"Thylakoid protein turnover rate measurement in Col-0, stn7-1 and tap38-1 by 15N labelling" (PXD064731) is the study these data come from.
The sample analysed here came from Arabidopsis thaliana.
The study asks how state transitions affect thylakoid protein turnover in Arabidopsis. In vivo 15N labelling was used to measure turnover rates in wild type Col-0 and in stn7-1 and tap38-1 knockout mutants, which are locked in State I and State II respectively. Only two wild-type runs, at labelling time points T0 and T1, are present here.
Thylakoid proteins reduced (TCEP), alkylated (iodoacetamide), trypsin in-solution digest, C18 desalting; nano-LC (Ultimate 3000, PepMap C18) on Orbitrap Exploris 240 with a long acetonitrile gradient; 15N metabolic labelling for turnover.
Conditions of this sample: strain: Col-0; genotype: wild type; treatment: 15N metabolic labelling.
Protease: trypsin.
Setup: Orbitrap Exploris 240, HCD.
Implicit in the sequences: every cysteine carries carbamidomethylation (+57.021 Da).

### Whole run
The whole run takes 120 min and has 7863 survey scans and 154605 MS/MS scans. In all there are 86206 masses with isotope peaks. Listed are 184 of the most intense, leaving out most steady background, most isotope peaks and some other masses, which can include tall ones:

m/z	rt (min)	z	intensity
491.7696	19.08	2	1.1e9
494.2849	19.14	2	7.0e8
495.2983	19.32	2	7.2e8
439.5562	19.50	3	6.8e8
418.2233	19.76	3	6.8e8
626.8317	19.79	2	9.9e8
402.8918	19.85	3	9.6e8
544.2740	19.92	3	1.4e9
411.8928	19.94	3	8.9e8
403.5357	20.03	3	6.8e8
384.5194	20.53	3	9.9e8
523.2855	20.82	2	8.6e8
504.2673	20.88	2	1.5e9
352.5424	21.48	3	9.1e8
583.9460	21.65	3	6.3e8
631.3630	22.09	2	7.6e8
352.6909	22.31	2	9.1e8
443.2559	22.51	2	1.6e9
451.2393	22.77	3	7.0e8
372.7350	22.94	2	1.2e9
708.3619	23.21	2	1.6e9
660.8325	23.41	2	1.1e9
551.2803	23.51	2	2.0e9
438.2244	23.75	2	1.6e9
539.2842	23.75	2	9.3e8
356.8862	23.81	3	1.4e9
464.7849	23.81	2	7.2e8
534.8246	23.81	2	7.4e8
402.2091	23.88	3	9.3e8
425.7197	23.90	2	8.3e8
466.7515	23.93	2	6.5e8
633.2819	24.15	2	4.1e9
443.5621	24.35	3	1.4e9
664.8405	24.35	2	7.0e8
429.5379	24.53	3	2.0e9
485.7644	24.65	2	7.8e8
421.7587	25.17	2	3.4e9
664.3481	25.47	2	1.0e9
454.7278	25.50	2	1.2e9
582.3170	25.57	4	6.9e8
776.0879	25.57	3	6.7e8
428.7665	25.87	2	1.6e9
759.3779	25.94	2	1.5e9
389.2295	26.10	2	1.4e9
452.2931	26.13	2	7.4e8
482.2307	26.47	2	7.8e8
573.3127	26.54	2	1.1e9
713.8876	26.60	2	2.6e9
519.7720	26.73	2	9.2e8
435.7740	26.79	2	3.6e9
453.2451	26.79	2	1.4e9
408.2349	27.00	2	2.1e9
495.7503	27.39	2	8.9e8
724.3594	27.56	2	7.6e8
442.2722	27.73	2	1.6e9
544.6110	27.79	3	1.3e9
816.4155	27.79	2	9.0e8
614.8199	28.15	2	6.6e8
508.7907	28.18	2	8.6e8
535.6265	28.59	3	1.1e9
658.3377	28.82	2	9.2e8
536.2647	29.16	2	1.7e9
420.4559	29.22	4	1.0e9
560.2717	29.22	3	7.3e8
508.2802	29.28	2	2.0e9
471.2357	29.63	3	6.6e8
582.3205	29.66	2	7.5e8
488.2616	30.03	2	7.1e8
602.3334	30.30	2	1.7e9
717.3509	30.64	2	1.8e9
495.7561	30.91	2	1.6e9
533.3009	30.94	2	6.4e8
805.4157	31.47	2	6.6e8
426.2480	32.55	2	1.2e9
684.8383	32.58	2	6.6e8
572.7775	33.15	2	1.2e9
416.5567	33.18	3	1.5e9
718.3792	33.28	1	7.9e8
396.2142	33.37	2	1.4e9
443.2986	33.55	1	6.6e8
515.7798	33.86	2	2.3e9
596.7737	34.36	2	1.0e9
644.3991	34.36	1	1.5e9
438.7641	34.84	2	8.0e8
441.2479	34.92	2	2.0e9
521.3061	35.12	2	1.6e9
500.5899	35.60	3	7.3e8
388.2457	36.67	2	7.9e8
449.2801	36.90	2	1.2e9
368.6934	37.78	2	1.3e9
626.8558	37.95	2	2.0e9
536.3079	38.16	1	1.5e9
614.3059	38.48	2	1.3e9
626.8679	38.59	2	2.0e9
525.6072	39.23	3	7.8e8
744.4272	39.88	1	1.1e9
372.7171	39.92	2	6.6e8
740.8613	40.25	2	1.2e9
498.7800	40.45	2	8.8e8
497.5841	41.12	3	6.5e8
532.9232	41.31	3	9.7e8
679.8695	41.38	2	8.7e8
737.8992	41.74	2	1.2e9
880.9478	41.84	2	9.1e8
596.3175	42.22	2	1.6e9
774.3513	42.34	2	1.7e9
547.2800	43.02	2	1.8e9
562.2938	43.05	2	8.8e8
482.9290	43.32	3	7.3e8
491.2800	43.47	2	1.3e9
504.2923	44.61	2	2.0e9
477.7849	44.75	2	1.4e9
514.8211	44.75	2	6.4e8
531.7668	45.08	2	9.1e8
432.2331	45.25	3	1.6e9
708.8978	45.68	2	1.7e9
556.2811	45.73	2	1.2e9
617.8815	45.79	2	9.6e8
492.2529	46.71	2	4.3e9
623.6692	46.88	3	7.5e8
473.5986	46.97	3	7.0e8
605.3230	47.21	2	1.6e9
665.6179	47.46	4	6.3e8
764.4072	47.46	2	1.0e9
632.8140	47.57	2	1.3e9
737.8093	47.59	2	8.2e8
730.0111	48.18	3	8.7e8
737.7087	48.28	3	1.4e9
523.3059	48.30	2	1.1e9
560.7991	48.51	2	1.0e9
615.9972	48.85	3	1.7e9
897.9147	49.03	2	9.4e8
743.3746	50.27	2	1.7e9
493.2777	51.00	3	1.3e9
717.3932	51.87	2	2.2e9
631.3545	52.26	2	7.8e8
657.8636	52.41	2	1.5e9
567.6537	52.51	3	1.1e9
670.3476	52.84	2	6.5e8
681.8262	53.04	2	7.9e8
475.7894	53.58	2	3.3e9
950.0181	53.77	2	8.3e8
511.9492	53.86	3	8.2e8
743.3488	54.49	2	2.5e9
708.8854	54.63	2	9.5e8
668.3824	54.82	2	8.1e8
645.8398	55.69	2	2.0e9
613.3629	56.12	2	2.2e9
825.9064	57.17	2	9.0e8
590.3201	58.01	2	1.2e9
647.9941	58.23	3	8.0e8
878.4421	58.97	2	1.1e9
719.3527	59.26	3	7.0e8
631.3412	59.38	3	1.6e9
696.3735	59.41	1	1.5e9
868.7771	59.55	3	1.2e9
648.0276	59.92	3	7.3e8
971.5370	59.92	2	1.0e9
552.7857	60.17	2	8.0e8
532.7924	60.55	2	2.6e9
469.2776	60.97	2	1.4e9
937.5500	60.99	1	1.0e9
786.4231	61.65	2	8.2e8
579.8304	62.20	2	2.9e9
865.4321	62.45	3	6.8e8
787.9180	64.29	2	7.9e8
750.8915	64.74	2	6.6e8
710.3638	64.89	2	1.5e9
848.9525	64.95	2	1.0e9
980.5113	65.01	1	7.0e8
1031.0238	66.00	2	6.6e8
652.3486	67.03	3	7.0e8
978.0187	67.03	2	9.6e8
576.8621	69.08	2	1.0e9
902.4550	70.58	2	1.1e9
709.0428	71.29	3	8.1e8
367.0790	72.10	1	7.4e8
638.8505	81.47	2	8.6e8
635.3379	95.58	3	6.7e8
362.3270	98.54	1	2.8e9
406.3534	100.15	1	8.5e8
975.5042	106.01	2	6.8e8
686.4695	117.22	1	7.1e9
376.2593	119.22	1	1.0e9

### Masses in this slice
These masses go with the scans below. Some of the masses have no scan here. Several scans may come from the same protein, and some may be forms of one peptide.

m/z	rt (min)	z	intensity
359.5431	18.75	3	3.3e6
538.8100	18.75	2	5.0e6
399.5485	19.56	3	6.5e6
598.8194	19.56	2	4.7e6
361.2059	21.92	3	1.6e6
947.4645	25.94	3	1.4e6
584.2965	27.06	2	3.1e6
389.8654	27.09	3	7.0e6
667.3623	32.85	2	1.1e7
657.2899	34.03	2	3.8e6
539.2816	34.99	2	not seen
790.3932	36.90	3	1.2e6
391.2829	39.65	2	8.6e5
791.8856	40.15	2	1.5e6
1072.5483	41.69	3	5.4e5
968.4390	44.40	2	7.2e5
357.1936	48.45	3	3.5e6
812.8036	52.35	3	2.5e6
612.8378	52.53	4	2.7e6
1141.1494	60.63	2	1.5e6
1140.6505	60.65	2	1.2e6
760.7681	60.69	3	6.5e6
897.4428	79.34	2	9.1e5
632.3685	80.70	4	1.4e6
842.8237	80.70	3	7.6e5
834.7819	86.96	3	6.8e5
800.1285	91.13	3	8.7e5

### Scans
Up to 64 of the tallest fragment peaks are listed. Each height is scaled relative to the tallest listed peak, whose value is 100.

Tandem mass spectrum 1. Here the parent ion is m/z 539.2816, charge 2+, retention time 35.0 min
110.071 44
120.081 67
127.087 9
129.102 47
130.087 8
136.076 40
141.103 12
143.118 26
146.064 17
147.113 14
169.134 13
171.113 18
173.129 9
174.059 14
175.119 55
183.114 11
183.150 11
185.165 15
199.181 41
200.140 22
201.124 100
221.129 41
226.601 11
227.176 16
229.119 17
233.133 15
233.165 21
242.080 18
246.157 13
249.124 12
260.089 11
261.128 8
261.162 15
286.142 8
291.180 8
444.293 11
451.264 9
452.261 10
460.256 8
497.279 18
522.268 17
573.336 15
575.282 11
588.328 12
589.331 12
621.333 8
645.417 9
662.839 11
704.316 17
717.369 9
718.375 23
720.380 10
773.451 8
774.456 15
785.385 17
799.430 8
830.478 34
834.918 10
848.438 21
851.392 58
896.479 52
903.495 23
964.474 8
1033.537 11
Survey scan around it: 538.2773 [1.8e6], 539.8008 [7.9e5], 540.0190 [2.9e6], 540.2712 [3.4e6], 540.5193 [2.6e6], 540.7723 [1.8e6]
Putative IDs: {"LLFEEAEAR": "confident, 99%"}
Protein: hypothetical protein (At5g48370, A0A7G2FJ24)
Matched peaks:
| m/z | ion |
|---|---|
| 120.081 | immonium F |
| 175.119 | y(1) |
| 199.181 | a(2) |
| 227.176 | b(2) |
| 246.157 | y(2) |
| 575.282 | y(5) |
| 704.316 | y(6) |
| 851.392 | y(7) |
| 964.474 | y(8) |

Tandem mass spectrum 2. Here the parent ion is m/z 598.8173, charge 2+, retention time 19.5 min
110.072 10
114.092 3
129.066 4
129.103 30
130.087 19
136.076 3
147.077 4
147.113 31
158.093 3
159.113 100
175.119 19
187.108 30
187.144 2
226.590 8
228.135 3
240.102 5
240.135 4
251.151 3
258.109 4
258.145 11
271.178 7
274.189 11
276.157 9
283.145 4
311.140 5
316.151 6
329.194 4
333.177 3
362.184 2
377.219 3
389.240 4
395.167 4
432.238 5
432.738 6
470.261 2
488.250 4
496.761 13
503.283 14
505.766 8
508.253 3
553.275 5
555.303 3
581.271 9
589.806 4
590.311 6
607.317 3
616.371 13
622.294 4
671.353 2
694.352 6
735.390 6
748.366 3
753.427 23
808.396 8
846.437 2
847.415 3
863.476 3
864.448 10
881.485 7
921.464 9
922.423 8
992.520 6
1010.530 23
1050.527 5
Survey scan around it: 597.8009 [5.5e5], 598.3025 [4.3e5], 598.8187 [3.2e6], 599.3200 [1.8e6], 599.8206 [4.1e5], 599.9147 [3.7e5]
Putative IDs: {"SVEQHLNLEK": "confident, 99%"}
Protein: 7-hydroxymethyl chlorophyll a reductase, chloroplastic (HCAR, Q8GS60)
Matched peaks:
| m/z | ion |
|---|---|
| 110.072 | immonium H |
| 129.103 | y(1)-H2O |
| 130.087 | y(1)-NH3 |
| 147.113 | y(1) |
| 159.113 | a(2) |
| 187.108 | b(2) |
| 228.135 | int(LN) |
| 251.151 | int(HL) |
| 258.109 | int(EQ) |
| 258.145 | y(2)-H2O |
| 276.157 | y(2) |
| 316.151 | b(3) |
| 377.219 | y(6)++ |
| 389.240 | y(3) |
| 395.167 | int(EQH) |
| 432.238 | y(7)-H2O++ |
| 432.738 | y(7)-NH3++ |
| 470.261 | int(LNLE) |
| 496.761 | y(8)-H2O++ |
| 503.283 | y(4) |
| 505.766 | y(8)++ |
| 508.253 | int(EQHL) |
| 553.275 | a(5) |
| 555.303 | y(9)++ |
| 581.271 | b(5) |
| 589.806 | prec-H2O++ |
| 590.311 | prec-NH3++ |
| 616.371 | y(5) |
| 694.352 | b(6) |
| 753.427 | y(6) |
| 808.396 | b(7) |
| 863.476 | y(7)-H2O |
| 881.485 | y(7) |
| 992.520 | y(8)-H2O |
| 1010.530 | y(8) |
| 1050.527 | b(9) |

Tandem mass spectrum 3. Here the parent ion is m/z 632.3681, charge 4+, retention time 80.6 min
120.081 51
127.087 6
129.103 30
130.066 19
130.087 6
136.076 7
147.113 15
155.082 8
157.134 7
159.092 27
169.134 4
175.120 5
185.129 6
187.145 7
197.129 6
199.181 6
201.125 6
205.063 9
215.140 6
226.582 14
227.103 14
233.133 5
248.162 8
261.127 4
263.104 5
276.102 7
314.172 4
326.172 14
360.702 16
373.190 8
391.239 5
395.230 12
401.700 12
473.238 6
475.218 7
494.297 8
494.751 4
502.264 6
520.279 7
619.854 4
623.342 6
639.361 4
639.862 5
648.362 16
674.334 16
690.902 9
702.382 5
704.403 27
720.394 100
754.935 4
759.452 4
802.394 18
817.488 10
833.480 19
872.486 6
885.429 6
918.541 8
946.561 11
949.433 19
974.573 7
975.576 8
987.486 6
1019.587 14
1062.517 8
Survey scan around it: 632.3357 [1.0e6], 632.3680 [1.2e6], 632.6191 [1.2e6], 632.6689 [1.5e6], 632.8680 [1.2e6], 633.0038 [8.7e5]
Putative IDs: {"KLKPVEGAQWTGIVTTIAIEMLK": "probable, 90%"}
Protein: 7-hydroxymethyl chlorophyll a reductase, chloroplastic (HCAR, Q8GS60)
Matched peaks:
| m/z | ion |
|---|---|
| 129.103 | y(1)-H2O |
| 130.087 | y(1)-NH3 |
| 147.113 | y(1) |
| 159.092 | immonium W |
| 314.172 | int(AIE) |
| 326.172 | int(PVE) |
| 391.239 | y(3) |
| 520.279 | y(4) |
| 619.854 | b(11)++ |
| 639.361 | b(12)-H2O++ |
| 639.862 | b(12)-H2O++ M+1 |
| 648.362 | b(12)++ |
| 704.403 | y(6) |
| 817.488 | y(7) |
| 918.541 | y(8) |
| 1019.587 | y(9) |
Probable co-eluting peptide: WAM[Oxidation]LGVAGM[Oxidation]LLPEVFTK (3+, m/z 632.33): y(2) 248.162, y(3) 395.230, y(4) 494.297, y(5) 623.342, b(6) 674.334, y(6) 720.394, b(8) 802.394, y(7) 833.480, y(8) 946.561, b(9) 949.433, b(10) 1062.517

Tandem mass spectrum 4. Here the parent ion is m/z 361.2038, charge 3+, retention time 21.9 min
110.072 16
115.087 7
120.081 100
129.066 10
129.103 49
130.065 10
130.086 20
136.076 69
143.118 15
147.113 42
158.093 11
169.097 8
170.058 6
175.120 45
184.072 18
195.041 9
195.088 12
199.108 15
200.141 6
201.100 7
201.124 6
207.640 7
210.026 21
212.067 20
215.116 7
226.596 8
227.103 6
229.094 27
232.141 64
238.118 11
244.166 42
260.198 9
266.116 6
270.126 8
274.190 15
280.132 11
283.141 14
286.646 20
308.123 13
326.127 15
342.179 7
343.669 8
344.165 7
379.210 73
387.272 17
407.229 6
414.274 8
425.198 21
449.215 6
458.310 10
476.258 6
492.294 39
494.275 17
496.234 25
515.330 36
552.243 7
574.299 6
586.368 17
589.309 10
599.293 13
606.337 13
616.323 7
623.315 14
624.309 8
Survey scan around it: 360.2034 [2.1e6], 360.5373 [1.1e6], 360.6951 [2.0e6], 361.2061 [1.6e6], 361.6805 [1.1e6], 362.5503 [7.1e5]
Putative IDs: {"HGMVAAGALVR": "confident, 99%"}
Protein: Gamma carbonic anhydrase 1, mitochondrial (GAMMACA1, Q9FWR5)
Matched peaks:
| m/z | ion |
|---|---|
| 110.072 | immonium H |
| 158.093 | y(1)-NH3 |
| 175.120 | y(1) |
| 195.088 | b(2) |
| 274.190 | y(2) |
| 308.123 | b(3)-H2O |
| 326.127 | b(3) |
| 387.272 | y(3) |
| 425.198 | b(4) |
| 458.310 | y(4) |
| 496.234 | b(5) |
| 515.330 | y(5) |
| 586.368 | y(6) |

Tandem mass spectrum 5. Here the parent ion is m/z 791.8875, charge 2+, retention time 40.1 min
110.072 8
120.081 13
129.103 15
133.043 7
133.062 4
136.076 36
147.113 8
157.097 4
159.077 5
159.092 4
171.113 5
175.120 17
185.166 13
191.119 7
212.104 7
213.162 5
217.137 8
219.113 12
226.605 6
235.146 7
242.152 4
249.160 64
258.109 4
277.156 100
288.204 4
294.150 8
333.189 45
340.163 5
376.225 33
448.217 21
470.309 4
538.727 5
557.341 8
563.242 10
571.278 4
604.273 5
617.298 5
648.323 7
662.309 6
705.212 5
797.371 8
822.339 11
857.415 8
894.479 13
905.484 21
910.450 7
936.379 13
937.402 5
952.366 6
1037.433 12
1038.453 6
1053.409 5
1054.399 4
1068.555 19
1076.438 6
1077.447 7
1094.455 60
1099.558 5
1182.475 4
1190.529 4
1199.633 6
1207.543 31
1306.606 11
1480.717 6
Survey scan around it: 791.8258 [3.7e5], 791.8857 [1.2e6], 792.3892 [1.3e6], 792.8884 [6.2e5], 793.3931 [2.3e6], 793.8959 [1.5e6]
Putative IDs: {"LYVLGTNCVDN[Deamidated]GTR": "confident, 99%"}
Protein: 7-hydroxymethyl chlorophyll a reductase, chloroplastic (HCAR, Q8GS60)
Matched peaks:
| m/z | ion |
|---|---|
| 133.043 | immonium C(cam) |
| 136.076 | immonium Y |
| 159.077 | int(GT) |
| 171.113 | int(LG) |
| 175.120 | y(1) |
| 185.166 | int(VL-CO) |
| 213.162 | int(VL) |
| 249.160 | a(2) |
| 277.156 | b(2) |
| 333.189 | y(3) |
| 376.225 | b(3) |
| 448.217 | y(4) |
| 538.727 | y(10)-H2O++ |
| 563.242 | y(5) |
| 604.273 | y(11)++ |
| 662.309 | y(6) |
| 822.339 | y(7) |
| 936.379 | y(8) |
| 1037.433 | y(9) |
| 1076.438 | y(10)-H2O |
| 1077.447 | y(10)-H2O M+1 |
| 1094.455 | y(10) |
| 1190.529 | y(11)-NH3 |
| 1207.543 | y(11) |
| 1306.606 | y(12) |

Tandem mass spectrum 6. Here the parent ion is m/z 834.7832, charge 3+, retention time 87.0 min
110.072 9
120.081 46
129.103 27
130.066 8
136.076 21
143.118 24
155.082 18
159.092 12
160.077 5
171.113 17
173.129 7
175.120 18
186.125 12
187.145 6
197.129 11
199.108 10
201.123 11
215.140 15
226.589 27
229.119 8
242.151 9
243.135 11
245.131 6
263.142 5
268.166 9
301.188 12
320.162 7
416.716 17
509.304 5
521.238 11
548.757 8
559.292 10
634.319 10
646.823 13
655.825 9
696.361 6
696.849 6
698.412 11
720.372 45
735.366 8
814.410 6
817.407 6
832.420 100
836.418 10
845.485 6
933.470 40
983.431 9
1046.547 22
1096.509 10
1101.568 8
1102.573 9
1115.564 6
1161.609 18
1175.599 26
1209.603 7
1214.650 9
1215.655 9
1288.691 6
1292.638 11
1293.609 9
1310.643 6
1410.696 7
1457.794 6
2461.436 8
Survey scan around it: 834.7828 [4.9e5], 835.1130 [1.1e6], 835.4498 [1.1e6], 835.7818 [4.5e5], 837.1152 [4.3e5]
Putative IDs: {"GKEMLSLVENLLEITPTISSGDR": "confident, 99%"}
Protein: 7-hydroxymethyl chlorophyll a reductase, chloroplastic (HCAR, Q8GS60)
Matched peaks:
| m/z | ion |
|---|---|
| 175.120 | y(1) |
| 186.125 | b(2) |
| 416.716 | y(8)++ |
| 521.238 | y(5) |
| 559.292 | b(5) |
| 634.319 | y(6) |
| 720.372 | b(13)-NH3++ |
| 735.366 | y(7) |
| 814.410 | y(8)-H2O |
| 832.420 | y(8) |
| 933.470 | y(9) |
| 1046.547 | y(10) |
| 1101.568 | b(10) |
| 1102.573 | b(10) M+1 |
| 1175.599 | y(11) |
| 1214.650 | b(11) |
| 1215.655 | b(11) M+1 |
| 1288.691 | y(12) |

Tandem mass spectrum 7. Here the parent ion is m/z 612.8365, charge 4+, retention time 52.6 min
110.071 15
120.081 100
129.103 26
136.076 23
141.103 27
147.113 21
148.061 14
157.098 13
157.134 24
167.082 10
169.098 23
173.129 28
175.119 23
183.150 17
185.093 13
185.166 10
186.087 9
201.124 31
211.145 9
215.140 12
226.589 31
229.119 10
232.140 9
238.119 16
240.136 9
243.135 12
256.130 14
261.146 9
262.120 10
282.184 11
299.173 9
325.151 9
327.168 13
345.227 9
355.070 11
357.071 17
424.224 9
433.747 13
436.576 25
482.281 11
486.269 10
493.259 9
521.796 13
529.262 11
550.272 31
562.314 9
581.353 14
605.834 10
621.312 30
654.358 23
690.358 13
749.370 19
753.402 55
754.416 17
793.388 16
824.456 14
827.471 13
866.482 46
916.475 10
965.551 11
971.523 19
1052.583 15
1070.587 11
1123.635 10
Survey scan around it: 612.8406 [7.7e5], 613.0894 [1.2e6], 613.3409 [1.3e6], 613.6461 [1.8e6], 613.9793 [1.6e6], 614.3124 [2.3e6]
Putative IDs: {"APIVDKEAFVAPSASVIGDVHIGR": "confident, 99%"}
Protein: Gamma carbonic anhydrase 1, mitochondrial (GAMMACA1, Q9FWR5)
Matched peaks:
| m/z | ion |
|---|---|
| 110.071 | immonium H |
| 120.081 | immonium F |
| 141.103 | a(2) |
| 157.098 | int(PS-CO) |
| 167.082 | int(PS-H2O) |
| 169.098 | b(2) |
| 175.119 | y(1) |
| 183.150 | int(PI-CO) |
| 185.093 | int(PS) |
| 211.145 | int(PI) |
| 232.140 | y(2) |
| 238.119 | int(APS-H2O) |
| 256.130 | int(APS) |
| 282.184 | b(3) |
| 327.168 | int(APSA) |
| 345.227 | y(3) |
| 433.747 | y(8)++ |
| 436.576 | y(13)+++ |
| 482.281 | y(4) |
| 486.269 | b(9)++ |
| 562.314 | y(11)++ |
| 581.353 | y(5) |
| 605.834 | y(12)++ |
| 654.358 | y(13)++ |
| 690.358 | b(14)-NH3++ |
| 753.402 | b(7) |
| 824.456 | b(8) |
| 866.482 | y(8) |
| 965.551 | y(9) |
| 971.523 | b(9) |
| 1052.583 | y(10) |
| 1070.587 | b(10) |
| 1123.635 | y(11) |

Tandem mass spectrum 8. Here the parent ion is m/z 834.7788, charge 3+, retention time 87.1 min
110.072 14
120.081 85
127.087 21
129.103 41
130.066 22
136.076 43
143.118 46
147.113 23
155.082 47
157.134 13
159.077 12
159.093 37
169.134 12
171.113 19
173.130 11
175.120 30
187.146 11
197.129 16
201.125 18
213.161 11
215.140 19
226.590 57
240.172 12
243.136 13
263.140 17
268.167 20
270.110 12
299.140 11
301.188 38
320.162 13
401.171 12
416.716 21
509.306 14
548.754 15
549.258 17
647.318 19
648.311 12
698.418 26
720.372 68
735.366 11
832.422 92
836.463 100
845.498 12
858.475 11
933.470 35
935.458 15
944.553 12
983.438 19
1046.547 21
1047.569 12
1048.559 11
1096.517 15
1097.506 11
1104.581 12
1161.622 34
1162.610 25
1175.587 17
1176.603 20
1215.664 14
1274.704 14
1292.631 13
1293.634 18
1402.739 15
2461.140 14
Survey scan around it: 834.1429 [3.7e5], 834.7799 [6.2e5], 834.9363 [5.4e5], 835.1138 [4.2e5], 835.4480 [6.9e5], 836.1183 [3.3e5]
The same precursor as scan 6 and at about the same time. Recurring here: scan 6's y(1), y(7), y(8), y(8)++, y(9), y(10) and y(11).
Putative IDs: {"GKEMLSLVENLLEITPTISSGDR": "probable, 90%"}
Protein: 7-hydroxymethyl chlorophyll a reductase, chloroplastic (HCAR, Q8GS60)
Matched peaks:
| m/z | ion |
|---|---|
| 175.120 | y(1) |
| 416.716 | y(8)++ |
| 720.372 | b(13)-NH3++ |
| 735.366 | y(7) |
| 832.422 | y(8) |
| 858.475 | b(8) |
| 933.470 | y(9) |
| 1046.547 | y(10) |
| 1175.587 | y(11) |

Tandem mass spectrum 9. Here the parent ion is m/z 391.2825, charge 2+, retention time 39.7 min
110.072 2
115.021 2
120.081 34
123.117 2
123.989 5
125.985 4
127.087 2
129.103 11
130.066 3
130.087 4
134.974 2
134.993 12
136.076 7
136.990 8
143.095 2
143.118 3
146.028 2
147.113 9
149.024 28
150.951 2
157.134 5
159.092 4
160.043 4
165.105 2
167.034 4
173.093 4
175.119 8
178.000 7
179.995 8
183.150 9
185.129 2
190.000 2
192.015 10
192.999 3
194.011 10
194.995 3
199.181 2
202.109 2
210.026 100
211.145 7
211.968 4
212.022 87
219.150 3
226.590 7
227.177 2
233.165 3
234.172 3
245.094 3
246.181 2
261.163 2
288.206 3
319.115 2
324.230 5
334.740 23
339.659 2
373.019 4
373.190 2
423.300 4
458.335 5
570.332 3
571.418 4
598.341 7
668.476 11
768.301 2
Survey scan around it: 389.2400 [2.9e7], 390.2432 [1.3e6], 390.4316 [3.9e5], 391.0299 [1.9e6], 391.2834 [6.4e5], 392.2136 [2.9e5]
Putative IDs: {"IPLIVVK": "probable, 90%"}
Protein: Arginine--tRNA ligase, cytoplasmic (At1g66530, Q9C713)
Matched peaks:
| m/z | ion |
|---|---|
| 129.103 | y(1)-H2O |
| 130.087 | y(1)-NH3 |
| 147.113 | y(1) |
| 183.150 | a(2) |
| 211.145 | b(2) |
| 246.181 | y(2) |
| 324.230 | b(3) |
| 334.740 | y(6)++ |
| 458.335 | y(4) |
| 571.418 | y(5) |
| 668.476 | y(6) |

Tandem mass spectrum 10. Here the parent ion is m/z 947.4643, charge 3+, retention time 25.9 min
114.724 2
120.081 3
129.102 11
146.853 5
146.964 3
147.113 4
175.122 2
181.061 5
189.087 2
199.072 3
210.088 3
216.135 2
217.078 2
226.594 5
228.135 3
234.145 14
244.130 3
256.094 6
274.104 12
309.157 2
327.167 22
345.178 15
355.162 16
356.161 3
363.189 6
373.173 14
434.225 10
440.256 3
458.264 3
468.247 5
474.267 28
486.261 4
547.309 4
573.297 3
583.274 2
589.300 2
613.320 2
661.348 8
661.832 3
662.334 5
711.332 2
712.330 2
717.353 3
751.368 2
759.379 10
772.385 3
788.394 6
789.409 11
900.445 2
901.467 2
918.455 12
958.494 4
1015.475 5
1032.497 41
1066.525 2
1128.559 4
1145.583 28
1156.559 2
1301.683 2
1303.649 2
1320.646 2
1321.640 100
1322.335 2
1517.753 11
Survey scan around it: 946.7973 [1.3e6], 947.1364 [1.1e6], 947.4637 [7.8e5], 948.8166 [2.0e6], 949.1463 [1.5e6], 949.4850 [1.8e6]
Putative IDs: unassigned

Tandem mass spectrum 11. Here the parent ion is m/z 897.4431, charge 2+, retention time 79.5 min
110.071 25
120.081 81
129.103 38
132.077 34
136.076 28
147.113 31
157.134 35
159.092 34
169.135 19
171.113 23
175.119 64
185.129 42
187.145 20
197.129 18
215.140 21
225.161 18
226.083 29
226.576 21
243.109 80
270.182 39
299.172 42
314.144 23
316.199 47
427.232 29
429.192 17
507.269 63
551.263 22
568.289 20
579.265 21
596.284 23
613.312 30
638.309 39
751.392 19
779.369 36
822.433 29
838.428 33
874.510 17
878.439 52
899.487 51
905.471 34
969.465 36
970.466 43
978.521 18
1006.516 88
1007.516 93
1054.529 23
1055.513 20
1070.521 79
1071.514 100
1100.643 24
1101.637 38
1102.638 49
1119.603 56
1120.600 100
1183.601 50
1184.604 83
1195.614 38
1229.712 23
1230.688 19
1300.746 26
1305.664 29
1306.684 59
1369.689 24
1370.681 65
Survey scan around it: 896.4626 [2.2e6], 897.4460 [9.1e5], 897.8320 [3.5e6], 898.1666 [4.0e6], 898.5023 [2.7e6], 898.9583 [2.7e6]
Putative IDs: none found

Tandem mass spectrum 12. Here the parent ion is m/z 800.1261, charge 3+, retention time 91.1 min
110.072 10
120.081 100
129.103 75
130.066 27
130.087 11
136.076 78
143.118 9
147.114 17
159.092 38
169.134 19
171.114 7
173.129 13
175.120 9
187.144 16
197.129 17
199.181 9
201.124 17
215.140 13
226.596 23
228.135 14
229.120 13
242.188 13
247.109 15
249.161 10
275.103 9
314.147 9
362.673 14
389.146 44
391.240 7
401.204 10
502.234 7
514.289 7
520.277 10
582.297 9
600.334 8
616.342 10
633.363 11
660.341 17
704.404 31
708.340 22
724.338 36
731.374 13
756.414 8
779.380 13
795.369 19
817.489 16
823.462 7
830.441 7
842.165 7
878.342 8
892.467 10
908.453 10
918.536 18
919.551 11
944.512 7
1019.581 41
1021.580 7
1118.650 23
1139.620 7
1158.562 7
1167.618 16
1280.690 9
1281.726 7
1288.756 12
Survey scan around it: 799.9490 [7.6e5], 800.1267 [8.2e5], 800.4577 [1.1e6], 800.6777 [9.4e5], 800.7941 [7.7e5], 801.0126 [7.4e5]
Against scan 3, this peptide measures about 128.09 Da lighter. Recurring here: that scan's y(1), y(3), y(4), y(6), y(7), y(8) and y(9).
Putative IDs: {"LKPVEGAQWTGIVTTIAIEMLK": "confident, 99%"}
Protein: 7-hydroxymethyl chlorophyll a reductase, chloroplastic (HCAR, Q8GS60)
Matched peaks:
| m/z | ion |
|---|---|
| 129.103 | y(1)-H2O |
| 130.087 | y(1)-NH3 |
| 147.114 | y(1) |
| 159.092 | immonium W |
| 242.188 | b(2) |
| 391.240 | y(3) |
| 520.277 | y(4) |
| 616.342 | y(5)-NH3 |
| 633.363 | y(5) |
| 704.404 | y(6) |
| 817.489 | y(7) |
| 823.462 | b(8) |
| 918.536 | y(8) |
| 1019.581 | y(9) |
| 1118.650 | y(10) |
| 1139.620 | a(11) |
| 1167.618 | b(11) |
| 1280.690 | b(12) |
| 1288.756 | y(12) |

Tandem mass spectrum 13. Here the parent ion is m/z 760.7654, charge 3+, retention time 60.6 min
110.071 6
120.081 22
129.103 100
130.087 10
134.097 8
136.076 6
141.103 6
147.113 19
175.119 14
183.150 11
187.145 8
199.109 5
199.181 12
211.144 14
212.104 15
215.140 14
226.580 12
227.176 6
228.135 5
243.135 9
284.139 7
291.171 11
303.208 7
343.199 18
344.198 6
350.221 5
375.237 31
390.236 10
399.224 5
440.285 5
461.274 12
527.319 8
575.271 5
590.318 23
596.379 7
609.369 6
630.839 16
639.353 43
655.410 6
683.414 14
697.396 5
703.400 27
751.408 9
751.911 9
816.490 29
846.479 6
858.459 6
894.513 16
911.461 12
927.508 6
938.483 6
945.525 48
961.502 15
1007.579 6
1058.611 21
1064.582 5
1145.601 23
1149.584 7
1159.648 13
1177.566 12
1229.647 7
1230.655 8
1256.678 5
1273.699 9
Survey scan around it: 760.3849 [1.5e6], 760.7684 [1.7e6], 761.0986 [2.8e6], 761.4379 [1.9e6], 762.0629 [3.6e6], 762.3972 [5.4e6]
Putative IDs: {"GVKPTLSPNLNTLELIEASGVK": "confident, 99%"}
Protein: 7-hydroxymethyl chlorophyll a reductase, chloroplastic (HCAR, Q8GS60)
Matched peaks:
| m/z | ion |
|---|---|
| 129.103 | a(2) |
| 130.087 | y(1)-NH3 |
| 134.097 | b(3)-H2O++ |
| 147.113 | y(1) |
| 187.145 | int(TL-CO) |
| 199.109 | int(PT) |
| 199.181 | int(LI-CO) |
| 212.104 | int(PN) |
| 215.140 | int(TL) |
| 227.176 | int(LI) |
| 228.135 | int(NL) |
| 243.135 | int(LE) |
| 303.208 | y(3) |
| 343.199 | y(7)-H2O++ |
| 390.236 | y(4) |
| 399.224 | int(PTLS) |
| 440.285 | int(KPTL) |
| 461.274 | y(5) |
| 590.318 | y(6) |
| 596.379 | b(6) |
| 683.414 | b(7) |
| 703.400 | y(7) |
| 816.490 | y(8) |
| 894.513 | b(9) |
| 927.508 | y(9)-H2O |
| 945.525 | y(9) |
| 1007.579 | b(10) |
| 1058.611 | y(10) |
| 1159.648 | y(11) |
| 1256.678 | y(12)-NH3 |
| 1273.699 | y(12) |

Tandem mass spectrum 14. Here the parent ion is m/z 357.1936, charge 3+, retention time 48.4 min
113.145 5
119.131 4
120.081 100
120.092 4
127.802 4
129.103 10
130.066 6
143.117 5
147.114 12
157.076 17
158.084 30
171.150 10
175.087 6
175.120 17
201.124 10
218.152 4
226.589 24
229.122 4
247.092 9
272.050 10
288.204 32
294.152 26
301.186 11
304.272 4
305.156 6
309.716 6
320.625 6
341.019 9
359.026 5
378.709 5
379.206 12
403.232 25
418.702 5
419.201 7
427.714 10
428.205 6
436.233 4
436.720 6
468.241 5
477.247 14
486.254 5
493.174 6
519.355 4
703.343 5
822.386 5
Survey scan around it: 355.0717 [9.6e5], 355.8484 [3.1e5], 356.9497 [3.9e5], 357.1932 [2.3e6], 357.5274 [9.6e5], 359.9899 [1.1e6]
Putative IDs: none found

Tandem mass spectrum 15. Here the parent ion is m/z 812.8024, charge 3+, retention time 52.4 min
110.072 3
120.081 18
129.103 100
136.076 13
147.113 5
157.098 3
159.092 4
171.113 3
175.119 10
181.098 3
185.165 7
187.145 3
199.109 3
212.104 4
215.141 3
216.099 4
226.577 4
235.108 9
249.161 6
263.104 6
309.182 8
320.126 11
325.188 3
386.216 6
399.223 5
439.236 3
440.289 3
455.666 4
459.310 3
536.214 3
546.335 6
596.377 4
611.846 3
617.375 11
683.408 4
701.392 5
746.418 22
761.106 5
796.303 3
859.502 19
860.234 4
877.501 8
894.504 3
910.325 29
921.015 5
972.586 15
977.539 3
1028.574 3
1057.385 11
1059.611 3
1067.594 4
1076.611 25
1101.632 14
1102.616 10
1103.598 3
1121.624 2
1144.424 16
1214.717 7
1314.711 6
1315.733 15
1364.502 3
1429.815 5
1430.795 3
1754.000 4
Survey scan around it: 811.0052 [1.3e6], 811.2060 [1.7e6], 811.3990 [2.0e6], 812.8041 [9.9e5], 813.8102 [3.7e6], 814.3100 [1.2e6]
Against scan 13, the neutral mass is about 156.11 Da heavier. Shared peaks include scan 13's b(6), b(7) and b(9). Moved by the same mass: that scan's y(3) to 459.310 (y(4) here), y(4) to 546.335 (y(5) here), y(5) to 617.375 (y(6) here), y(6) to 746.418 (y(7) here), y(7) to 859.502 (y(8) here).
Putative IDs: {"GVKPTLSPNLNTLELIEASGVKR": "confident, 99%"}
Protein: 7-hydroxymethyl chlorophyll a reductase, chloroplastic (HCAR, Q8GS60)
Matched peaks:
| m/z | ion |
|---|---|
| 129.103 | a(2) |
| 157.098 | b(2) |
| 171.113 | int(PT-CO) |
| 175.119 | y(1) |
| 181.098 | int(PT-H2O) |
| 187.145 | int(TL-CO) |
| 199.109 | int(PT) |
| 212.104 | int(PN) |
| 215.141 | int(TL) |
| 216.099 | int(NT) |
| 325.188 | int(PNL) |
| 399.223 | int(PTLS) |
| 439.236 | b(9)-NH3++ |
| 440.289 | int(KPTL) |
| 459.310 | y(4) |
| 546.335 | y(5) |
| 596.377 | b(6) |
| 611.846 | b(12)++ |
| 617.375 | y(6) |
| 683.408 | b(7) |
| 746.418 | y(7) |
| 859.502 | y(8) |
| 877.501 | y(16)++ |
| 894.504 | b(9) |
| 921.015 | y(17)++ |
| 972.586 | y(9) |
| 977.539 | y(18)++ |
| 1067.594 | b(21)++ |
| 1076.611 | y(20)++ |
| 1101.632 | y(10) |
| 1121.624 | b(11) |
| 1214.717 | y(11) |
| 1429.815 | y(13) |
| 1754.000 | y(16) |

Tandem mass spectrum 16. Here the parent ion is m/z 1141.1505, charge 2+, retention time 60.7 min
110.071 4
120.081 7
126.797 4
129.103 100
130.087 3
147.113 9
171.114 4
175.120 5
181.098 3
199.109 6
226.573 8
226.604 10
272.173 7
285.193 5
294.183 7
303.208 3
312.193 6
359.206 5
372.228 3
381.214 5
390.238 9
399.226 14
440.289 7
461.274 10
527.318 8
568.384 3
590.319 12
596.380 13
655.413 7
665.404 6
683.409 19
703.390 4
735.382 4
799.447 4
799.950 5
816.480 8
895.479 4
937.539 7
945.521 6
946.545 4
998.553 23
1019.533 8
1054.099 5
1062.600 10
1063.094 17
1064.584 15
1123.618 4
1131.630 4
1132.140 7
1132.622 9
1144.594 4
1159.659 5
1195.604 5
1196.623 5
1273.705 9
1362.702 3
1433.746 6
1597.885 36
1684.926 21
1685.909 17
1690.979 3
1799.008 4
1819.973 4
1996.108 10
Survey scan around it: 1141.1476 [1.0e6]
Putative IDs: {"GVKPTLSPNLNTLELIEASGVK selected as M+1": "confident, 99%"}
Protein: 7-hydroxymethyl chlorophyll a reductase, chloroplastic (HCAR, Q8GS60)
Matched peaks:
| m/z | ion |
|---|---|
| 129.103 | a(2) |
| 130.087 | y(1)-NH3 |
| 147.113 | y(1) |
| 171.114 | int(PT-CO) |
| 181.098 | int(PT-H2O) |
| 199.109 | int(PT) |
| 285.193 | b(3) |
| 294.183 | int(PTL-H2O) |
| 303.208 | y(3) |
| 312.193 | int(PTL) |
| 372.228 | y(4)-H2O |
| 390.238 | y(4) |
| 399.226 | int(PTLS) |
| 440.289 | int(KPTL) |
| 461.274 | y(5) |
| 568.384 | a(6) |
| 590.319 | y(6) |
| 596.380 | b(6) |
| 655.413 | a(7) |
| 665.404 | b(7)-H2O |
| 683.409 | b(7) |
| 703.390 | y(7) |
| 799.447 | y(15)++ |
| 799.950 | y(15)++ M+1 |
| 816.480 | y(8) |
| 945.521 | y(9) |
| 998.553 | y(19)++ |
| 1054.099 | y(20)-NH3++ |
| 1062.600 | y(20)++ |
| 1063.094 | y(20)++ M+1 |
| 1131.630 | prec-H2O++ |
| 1132.140 | prec-NH3++ |
| 1159.659 | y(11) |
| 1273.705 | y(12) |
| 1597.885 | y(15) |
| 1684.926 | y(16) |
| 1690.979 | b(16) |
| 1996.108 | y(19) |

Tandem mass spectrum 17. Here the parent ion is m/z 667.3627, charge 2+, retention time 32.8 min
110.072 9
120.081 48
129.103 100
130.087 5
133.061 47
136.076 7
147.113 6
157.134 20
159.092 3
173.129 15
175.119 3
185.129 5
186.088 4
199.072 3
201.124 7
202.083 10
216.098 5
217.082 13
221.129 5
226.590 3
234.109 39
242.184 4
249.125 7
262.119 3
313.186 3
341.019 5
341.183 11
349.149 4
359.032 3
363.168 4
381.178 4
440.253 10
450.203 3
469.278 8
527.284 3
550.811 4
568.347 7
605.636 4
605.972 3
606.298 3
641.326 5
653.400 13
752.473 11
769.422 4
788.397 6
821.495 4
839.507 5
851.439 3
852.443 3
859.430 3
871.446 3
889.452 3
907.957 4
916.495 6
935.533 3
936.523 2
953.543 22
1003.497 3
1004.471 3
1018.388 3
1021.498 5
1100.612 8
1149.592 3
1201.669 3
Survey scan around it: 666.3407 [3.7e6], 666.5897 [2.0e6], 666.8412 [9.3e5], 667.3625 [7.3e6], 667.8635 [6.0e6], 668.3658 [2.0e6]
Putative IDs: {"ALKPSGVVSNFTN": "confident, 99%"}
Protein: Allene oxide cyclase 1, chloroplastic (AOC1, Q9LS03)
Matched peaks:
| m/z | ion |
|---|---|
| 120.081 | immonium F |
| 133.061 | y(1) |
| 157.134 | a(2) |
| 185.129 | b(2) |
| 202.083 | int(SN) |
| 216.098 | y(2)-H2O |
| 217.082 | y(2)-NH3 |
| 221.129 | int(FT-CO) |
| 234.109 | y(2) |
| 249.125 | int(FT) |
| 262.119 | int(NF) |
| 313.186 | int(KPS) |
| 341.183 | int(PSGV) |
| 363.168 | y(3)-H2O |
| 381.178 | y(3) |
| 440.253 | int(PSGVV) |
| 450.203 | int(SNFT) |
| 527.284 | int(PSGVVS) |
| 550.811 | b(11)++ |
| 653.400 | b(7) |
| 752.473 | b(8) |
| 821.495 | b(9)-H2O |
| 839.507 | b(9) |
| 935.533 | b(10)-H2O |
| 936.523 | b(10)-NH3 |
| 953.543 | b(10) |
| 1004.471 | y(10)-NH3 |
| 1021.498 | y(10) |
| 1100.612 | b(11) |
| 1149.592 | y(11) |
| 1201.669 | b(12) |

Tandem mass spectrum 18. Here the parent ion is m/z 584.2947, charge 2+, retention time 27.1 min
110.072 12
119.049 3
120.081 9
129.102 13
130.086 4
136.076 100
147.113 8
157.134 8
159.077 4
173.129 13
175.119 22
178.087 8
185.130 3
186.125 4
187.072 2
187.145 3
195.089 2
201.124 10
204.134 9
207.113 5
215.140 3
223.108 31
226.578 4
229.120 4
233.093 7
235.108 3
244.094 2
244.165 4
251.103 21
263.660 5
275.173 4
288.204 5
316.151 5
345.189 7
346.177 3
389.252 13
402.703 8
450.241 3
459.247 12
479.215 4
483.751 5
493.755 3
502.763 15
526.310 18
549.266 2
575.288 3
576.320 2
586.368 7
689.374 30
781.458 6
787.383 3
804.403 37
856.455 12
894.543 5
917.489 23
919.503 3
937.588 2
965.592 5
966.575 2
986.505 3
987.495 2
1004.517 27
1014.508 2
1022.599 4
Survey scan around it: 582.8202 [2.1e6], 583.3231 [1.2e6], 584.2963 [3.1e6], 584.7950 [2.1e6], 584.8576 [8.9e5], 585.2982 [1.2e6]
Putative IDs: {"YSLDYHTIR": "confident, 99%"}
Protein: 7-hydroxymethyl chlorophyll a reductase, chloroplastic (HCAR, Q8GS60)
Matched peaks:
| m/z | ion |
|---|---|
| 110.072 | immonium H |
| 136.076 | immonium Y |
| 173.129 | int(SL-CO) |
| 175.119 | y(1) |
| 187.145 | int(TI-CO) |
| 201.124 | int(SL) |
| 215.140 | int(TI) |
| 223.108 | a(2) |
| 229.120 | int(LD) |
| 233.093 | b(2)-H2O |
| 251.103 | b(2) |
| 263.660 | y(4)++ |
| 288.204 | y(2) |
| 345.189 | y(5)++ |
| 346.177 | b(3)-H2O |
| 389.252 | y(3) |
| 402.703 | y(6)++ |
| 450.241 | y(7)-H2O++ |
| 459.247 | y(7)++ |
| 479.215 | b(4) |
| 493.755 | y(8)-H2O++ |
| 502.763 | y(8)++ |
| 526.310 | y(4) |
| 575.288 | prec-H2O++ |
| 689.374 | y(5) |
| 787.383 | y(6)-NH3 |
| 804.403 | y(6) |
| 917.489 | y(7) |
| 986.505 | y(8)-H2O |
| 987.495 | y(8)-NH3 |
| 1004.517 | y(8) |
Probable co-eluting peptide: DTVRPVILAGK (2+, m/z 584.86): y(1) 147.113, y(2) 204.134, y(3) 275.173, b(3) 316.151, b(7) 781.458, b(8) 894.543, b(10) 1022.599

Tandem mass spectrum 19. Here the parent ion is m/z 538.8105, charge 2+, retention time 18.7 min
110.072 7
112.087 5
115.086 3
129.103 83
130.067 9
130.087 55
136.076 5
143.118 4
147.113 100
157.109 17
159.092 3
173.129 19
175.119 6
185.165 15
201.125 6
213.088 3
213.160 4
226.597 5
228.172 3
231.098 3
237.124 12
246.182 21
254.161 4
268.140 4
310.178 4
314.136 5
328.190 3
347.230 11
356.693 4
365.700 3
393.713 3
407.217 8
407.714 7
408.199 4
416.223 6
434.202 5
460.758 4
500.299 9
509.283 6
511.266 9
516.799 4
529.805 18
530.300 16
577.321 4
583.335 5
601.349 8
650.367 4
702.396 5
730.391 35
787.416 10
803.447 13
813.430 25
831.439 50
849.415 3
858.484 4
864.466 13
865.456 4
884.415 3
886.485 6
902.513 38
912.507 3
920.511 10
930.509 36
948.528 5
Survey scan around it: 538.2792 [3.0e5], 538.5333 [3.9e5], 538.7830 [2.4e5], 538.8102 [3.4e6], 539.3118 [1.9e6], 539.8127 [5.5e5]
Putative IDs: {"RPFVTETVK": "confident, 99%"}
Protein: 7-hydroxymethyl chlorophyll a reductase, chloroplastic (HCAR, Q8GS60)
Matched peaks:
| m/z | ion |
|---|---|
| 112.087 | immonium R-NH3 |
| 129.103 | y(1)-H2O |
| 130.087 | y(1)-NH3 |
| 147.113 | y(1) |
| 173.129 | int(VT-CO) |
| 201.125 | int(VT) |
| 213.088 | int(TE-H2O) |
| 228.172 | y(2)-H2O |
| 231.098 | int(TE) |
| 246.182 | y(2) |
| 254.161 | b(2) |
| 347.230 | y(3) |
| 356.693 | b(6)-H2O++ |
| 365.700 | b(6)++ |
| 407.217 | b(7)-H2O++ |
| 407.714 | b(7)-NH3++ |
| 416.223 | b(7)++ |
| 460.758 | y(8)++ |
| 500.299 | b(4) |
| 529.805 | prec-H2O++ |
| 530.300 | prec-NH3++ |
| 577.321 | y(5) |
| 583.335 | b(5)-H2O |
| 601.349 | b(5) |
| 702.396 | a(6) |
| 730.391 | b(6) |
| 803.447 | a(7) |
| 813.430 | b(7)-H2O |
| 831.439 | b(7) |
| 902.513 | a(8) |
| 920.511 | y(8) |
| 930.509 | b(8) |

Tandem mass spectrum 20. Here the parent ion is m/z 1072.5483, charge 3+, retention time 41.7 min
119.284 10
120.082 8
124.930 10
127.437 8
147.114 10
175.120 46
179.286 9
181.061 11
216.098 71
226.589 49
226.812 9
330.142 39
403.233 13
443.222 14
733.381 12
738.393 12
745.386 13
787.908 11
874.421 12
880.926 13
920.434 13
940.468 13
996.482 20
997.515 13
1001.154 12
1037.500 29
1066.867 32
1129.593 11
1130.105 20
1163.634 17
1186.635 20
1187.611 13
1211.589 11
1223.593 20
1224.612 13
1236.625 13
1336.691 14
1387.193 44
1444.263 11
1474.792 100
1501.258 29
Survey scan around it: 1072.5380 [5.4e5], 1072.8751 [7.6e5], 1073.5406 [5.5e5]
Putative IDs: {"SQNLGNTENPRPSKVQELSVYEINDLDR": "probable, 90%"}
Protein: Allene oxide cyclase 1, chloroplastic (AOC1, Q9LS03)
Matched peaks:
| m/z | ion |
|---|---|
| 175.120 | y(1) |
| 216.098 | b(2) |
| 330.142 | b(3) |
| 403.233 | y(3) |
| 443.222 | b(4) |
| 745.386 | y(6) |
| 874.421 | y(7) |
| 940.468 | b(17)++ |
| 1037.500 | y(8) |
| 1066.867 | prec-NH3+++ |
| 1129.593 | y(19)++ |
| 1211.589 | b(11) |
| 1223.593 | y(10) |
| 1336.691 | y(11) |
| 1387.193 | y(24)++ |

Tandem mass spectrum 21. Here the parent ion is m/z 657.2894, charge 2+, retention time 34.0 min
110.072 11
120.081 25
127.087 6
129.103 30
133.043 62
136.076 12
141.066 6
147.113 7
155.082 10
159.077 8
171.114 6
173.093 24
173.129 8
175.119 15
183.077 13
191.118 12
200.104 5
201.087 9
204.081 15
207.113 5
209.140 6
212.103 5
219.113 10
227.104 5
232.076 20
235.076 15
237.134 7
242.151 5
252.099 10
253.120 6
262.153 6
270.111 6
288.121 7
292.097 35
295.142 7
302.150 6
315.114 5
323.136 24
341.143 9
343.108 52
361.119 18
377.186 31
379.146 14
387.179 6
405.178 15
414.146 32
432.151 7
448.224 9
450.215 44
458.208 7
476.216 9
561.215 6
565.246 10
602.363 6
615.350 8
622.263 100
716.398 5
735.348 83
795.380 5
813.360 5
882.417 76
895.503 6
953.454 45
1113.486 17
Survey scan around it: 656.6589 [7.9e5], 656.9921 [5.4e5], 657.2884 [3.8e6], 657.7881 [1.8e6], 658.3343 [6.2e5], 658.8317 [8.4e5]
Putative IDs: {"EACAFLGDGMSR": "confident, 99%"}
Protein: 7-hydroxymethyl chlorophyll a reductase, chloroplastic (HCAR, Q8GS60)
Matched peaks:
| m/z | ion |
|---|---|
| 120.081 | immonium F |
| 133.043 | immonium C(cam) |
| 171.114 | int(LG) |
| 173.093 | a(2) |
| 175.119 | y(1) |
| 183.077 | b(2)-H2O |
| 191.118 | int(AF-CO) |
| 201.087 | b(2) |
| 204.081 | int(AC-CO) |
| 219.113 | int(AF) |
| 232.076 | int(AC) |
| 262.153 | y(2) |
| 343.108 | b(3)-H2O |
| 361.119 | b(3) |
| 379.146 | int(CAF) |
| 414.146 | b(4)-H2O |
| 432.151 | b(4) |
| 450.215 | y(4) |
| 561.215 | b(5)-H2O |
| 565.246 | y(5) |
| 622.263 | y(6) |
| 735.348 | y(7) |
| 882.417 | y(8) |
| 953.454 | y(9) |
| 1113.486 | y(10) |

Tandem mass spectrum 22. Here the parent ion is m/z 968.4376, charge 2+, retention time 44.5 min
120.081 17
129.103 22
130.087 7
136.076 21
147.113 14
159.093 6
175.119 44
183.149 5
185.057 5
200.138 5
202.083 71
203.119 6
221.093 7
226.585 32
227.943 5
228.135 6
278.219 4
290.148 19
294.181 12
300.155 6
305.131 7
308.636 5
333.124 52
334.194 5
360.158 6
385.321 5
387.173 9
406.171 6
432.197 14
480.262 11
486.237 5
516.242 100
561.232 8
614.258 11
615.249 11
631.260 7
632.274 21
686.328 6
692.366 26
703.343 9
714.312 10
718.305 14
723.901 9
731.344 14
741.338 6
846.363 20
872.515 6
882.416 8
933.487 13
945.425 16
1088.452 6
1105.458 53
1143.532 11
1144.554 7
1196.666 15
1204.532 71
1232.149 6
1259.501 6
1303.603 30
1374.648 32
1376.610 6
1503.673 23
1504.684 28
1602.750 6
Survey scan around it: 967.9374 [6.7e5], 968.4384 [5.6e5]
Putative IDs: {"SNMVEAVVCVQSDPEDR selected as M+1": "confident, 99%"}
Protein: 7-hydroxymethyl chlorophyll a reductase, chloroplastic (HCAR, Q8GS60)
Matched peaks:
| m/z | ion |
|---|---|
| 175.119 | y(1) |
| 185.057 | b(2)-NH3 |
| 202.083 | b(2) |
| 228.135 | int(VQ) |
| 290.148 | y(2) |
| 300.155 | int(VEA) |
| 305.131 | a(3) |
| 333.124 | b(3) |
| 360.158 | int(MVE) |
| 432.197 | b(4) |
| 516.242 | y(4) |
| 561.232 | b(5) |
| 614.258 | b(6)-H2O |
| 615.249 | b(6)-NH3 |
| 631.260 | y(5) |
| 632.274 | b(6) |
| 703.343 | a(7) |
| 714.312 | b(7)-NH3 |
| 718.305 | y(6) |
| 731.344 | b(7) |
| 846.363 | y(7) |
| 945.425 | y(8) |
| 1088.452 | y(9)-NH3 |
| 1105.458 | y(9) |
| 1204.532 | y(10) |
| 1303.603 | y(11) |
| 1374.648 | y(12) |
| 1503.673 | y(13) |
| 1504.684 | y(13) M+1 |
| 1602.750 | y(14) |

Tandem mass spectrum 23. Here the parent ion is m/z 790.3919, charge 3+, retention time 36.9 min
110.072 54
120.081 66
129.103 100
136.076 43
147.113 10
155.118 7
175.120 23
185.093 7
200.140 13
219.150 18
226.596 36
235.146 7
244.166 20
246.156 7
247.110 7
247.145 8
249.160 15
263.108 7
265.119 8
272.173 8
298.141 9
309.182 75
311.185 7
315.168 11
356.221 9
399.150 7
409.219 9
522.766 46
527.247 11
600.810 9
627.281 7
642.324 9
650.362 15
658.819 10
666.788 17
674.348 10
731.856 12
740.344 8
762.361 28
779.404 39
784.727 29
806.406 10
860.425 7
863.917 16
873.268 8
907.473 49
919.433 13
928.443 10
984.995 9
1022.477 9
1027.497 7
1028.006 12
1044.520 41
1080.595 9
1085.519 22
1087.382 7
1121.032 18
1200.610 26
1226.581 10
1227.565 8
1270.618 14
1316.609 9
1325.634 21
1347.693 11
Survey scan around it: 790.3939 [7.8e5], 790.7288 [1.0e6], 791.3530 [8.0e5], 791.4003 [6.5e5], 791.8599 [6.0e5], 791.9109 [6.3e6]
Putative IDs: {"KADSLQDTYFGVHQEQLYAR": "confident, 99%"}
Protein: 7-hydroxymethyl chlorophyll a reductase, chloroplastic (HCAR, Q8GS60)
Matched peaks:
| m/z | ion |
|---|---|
| 110.072 | immonium H |
| 120.081 | immonium F |
| 136.076 | immonium Y |
| 175.120 | y(1) |
| 200.140 | b(2) |
| 246.156 | y(2) |
| 247.110 | int(TY-H2O) |
| 265.119 | int(TY) |
| 298.141 | b(3)-NH3 |
| 315.168 | b(3) |
| 409.219 | y(3) |
| 522.766 | y(8)++ |
| 600.810 | y(10)++ |
| 650.362 | y(5) |
| 674.348 | y(11)++ |
| 731.856 | b(13)++ |
| 740.344 | b(7)-H2O |
| 779.404 | y(6) |
| 784.727 | prec-NH3+++ |
| 806.406 | y(13)++ |
| 863.917 | y(14)++ |
| 907.473 | y(7) |
| 919.433 | y(15)-NH3++ |
| 1022.477 | b(9) |
| 1027.497 | y(8)-NH3 |
| 1028.006 | y(17)++ |
| 1044.520 | y(8) |
| 1085.519 | y(18)++ |
| 1121.032 | y(19)++ |
| 1200.610 | y(10) |
| 1226.581 | b(11) |
| 1325.634 | b(12) |
| 1347.693 | y(11) |

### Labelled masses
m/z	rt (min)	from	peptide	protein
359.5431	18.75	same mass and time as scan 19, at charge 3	RPFVTETVK	HCAR
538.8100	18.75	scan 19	RPFVTETVK	HCAR
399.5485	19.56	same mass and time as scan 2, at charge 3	SVEQHLNLEK	HCAR
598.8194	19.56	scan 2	SVEQHLNLEK	HCAR
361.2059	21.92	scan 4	HGMVAAGALVR	GAMMACA1
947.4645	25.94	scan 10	unknown	-
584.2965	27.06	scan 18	YSLDYHTIR	HCAR
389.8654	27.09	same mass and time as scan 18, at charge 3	YSLDYHTIR	HCAR
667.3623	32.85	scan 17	ALKPSGVVSNFTN	AOC1
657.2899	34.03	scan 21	EACAFLGDGMSR	HCAR
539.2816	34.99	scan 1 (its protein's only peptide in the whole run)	LLFEEAEAR	hypothetical protein (A0A7G2FJ24) (rests on one peptide)
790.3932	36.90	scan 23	KADSLQDTYFGVHQEQLYAR	HCAR
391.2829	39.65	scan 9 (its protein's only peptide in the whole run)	IPLIVVK	At1g66530 (rests on one peptide)
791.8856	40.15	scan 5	LYVLGTNCVDN[Deamidated]GTR	HCAR
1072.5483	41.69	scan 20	SQNLGNTENPRPSKVQELSVYEINDLDR	AOC1
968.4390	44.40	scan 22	SNMVEAVVCVQSDPEDR selected as M+1	HCAR
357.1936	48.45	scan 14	unknown	-
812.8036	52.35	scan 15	GVKPTLSPNLNTLELIEASGVKR	HCAR
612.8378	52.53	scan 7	APIVDKEAFVAPSASVIGDVHIGR	GAMMACA1
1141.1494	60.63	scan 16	GVKPTLSPNLNTLELIEASGVK selected as M+1	HCAR
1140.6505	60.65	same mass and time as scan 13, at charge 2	GVKPTLSPNLNTLELIEASGVK	HCAR
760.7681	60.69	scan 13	GVKPTLSPNLNTLELIEASGVK	HCAR
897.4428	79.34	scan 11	unknown	-
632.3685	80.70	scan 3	KLKPVEGAQWTGIVTTIAIEMLK	HCAR
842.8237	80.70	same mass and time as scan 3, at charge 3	KLKPVEGAQWTGIVTTIAIEMLK	HCAR
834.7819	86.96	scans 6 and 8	GKEMLSLVENLLEITPTISSGDR	HCAR
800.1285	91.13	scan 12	LKPVEGAQWTGIVTTIAIEMLK	HCAR

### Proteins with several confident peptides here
- Scans 2, 3, 5, 6, 8, 12, 13, 15, 16, 18, 19, 21, 22 and 23: 12 peptides of 7-hydroxymethyl chlorophyll a reductase, chloroplastic (HCAR, Q8GS60). These scans cover residues 78-89, 103-162, 181-203, 218-241, 341-372 and 412-420 of its 462 residues.
- Scans 4 and 7: 2 peptides of Gamma carbonic anhydrase 1, mitochondrial (GAMMACA1, Q9FWR5). These scans cover residues 52-75 and 160-170 of its 275 residues.
- Scans 17 and 20: 2 peptides of Allene oxide cyclase 1, chloroplastic (AOC1, Q9LS03). These scans cover residues 68-95 and 242-254 of its 254 residues.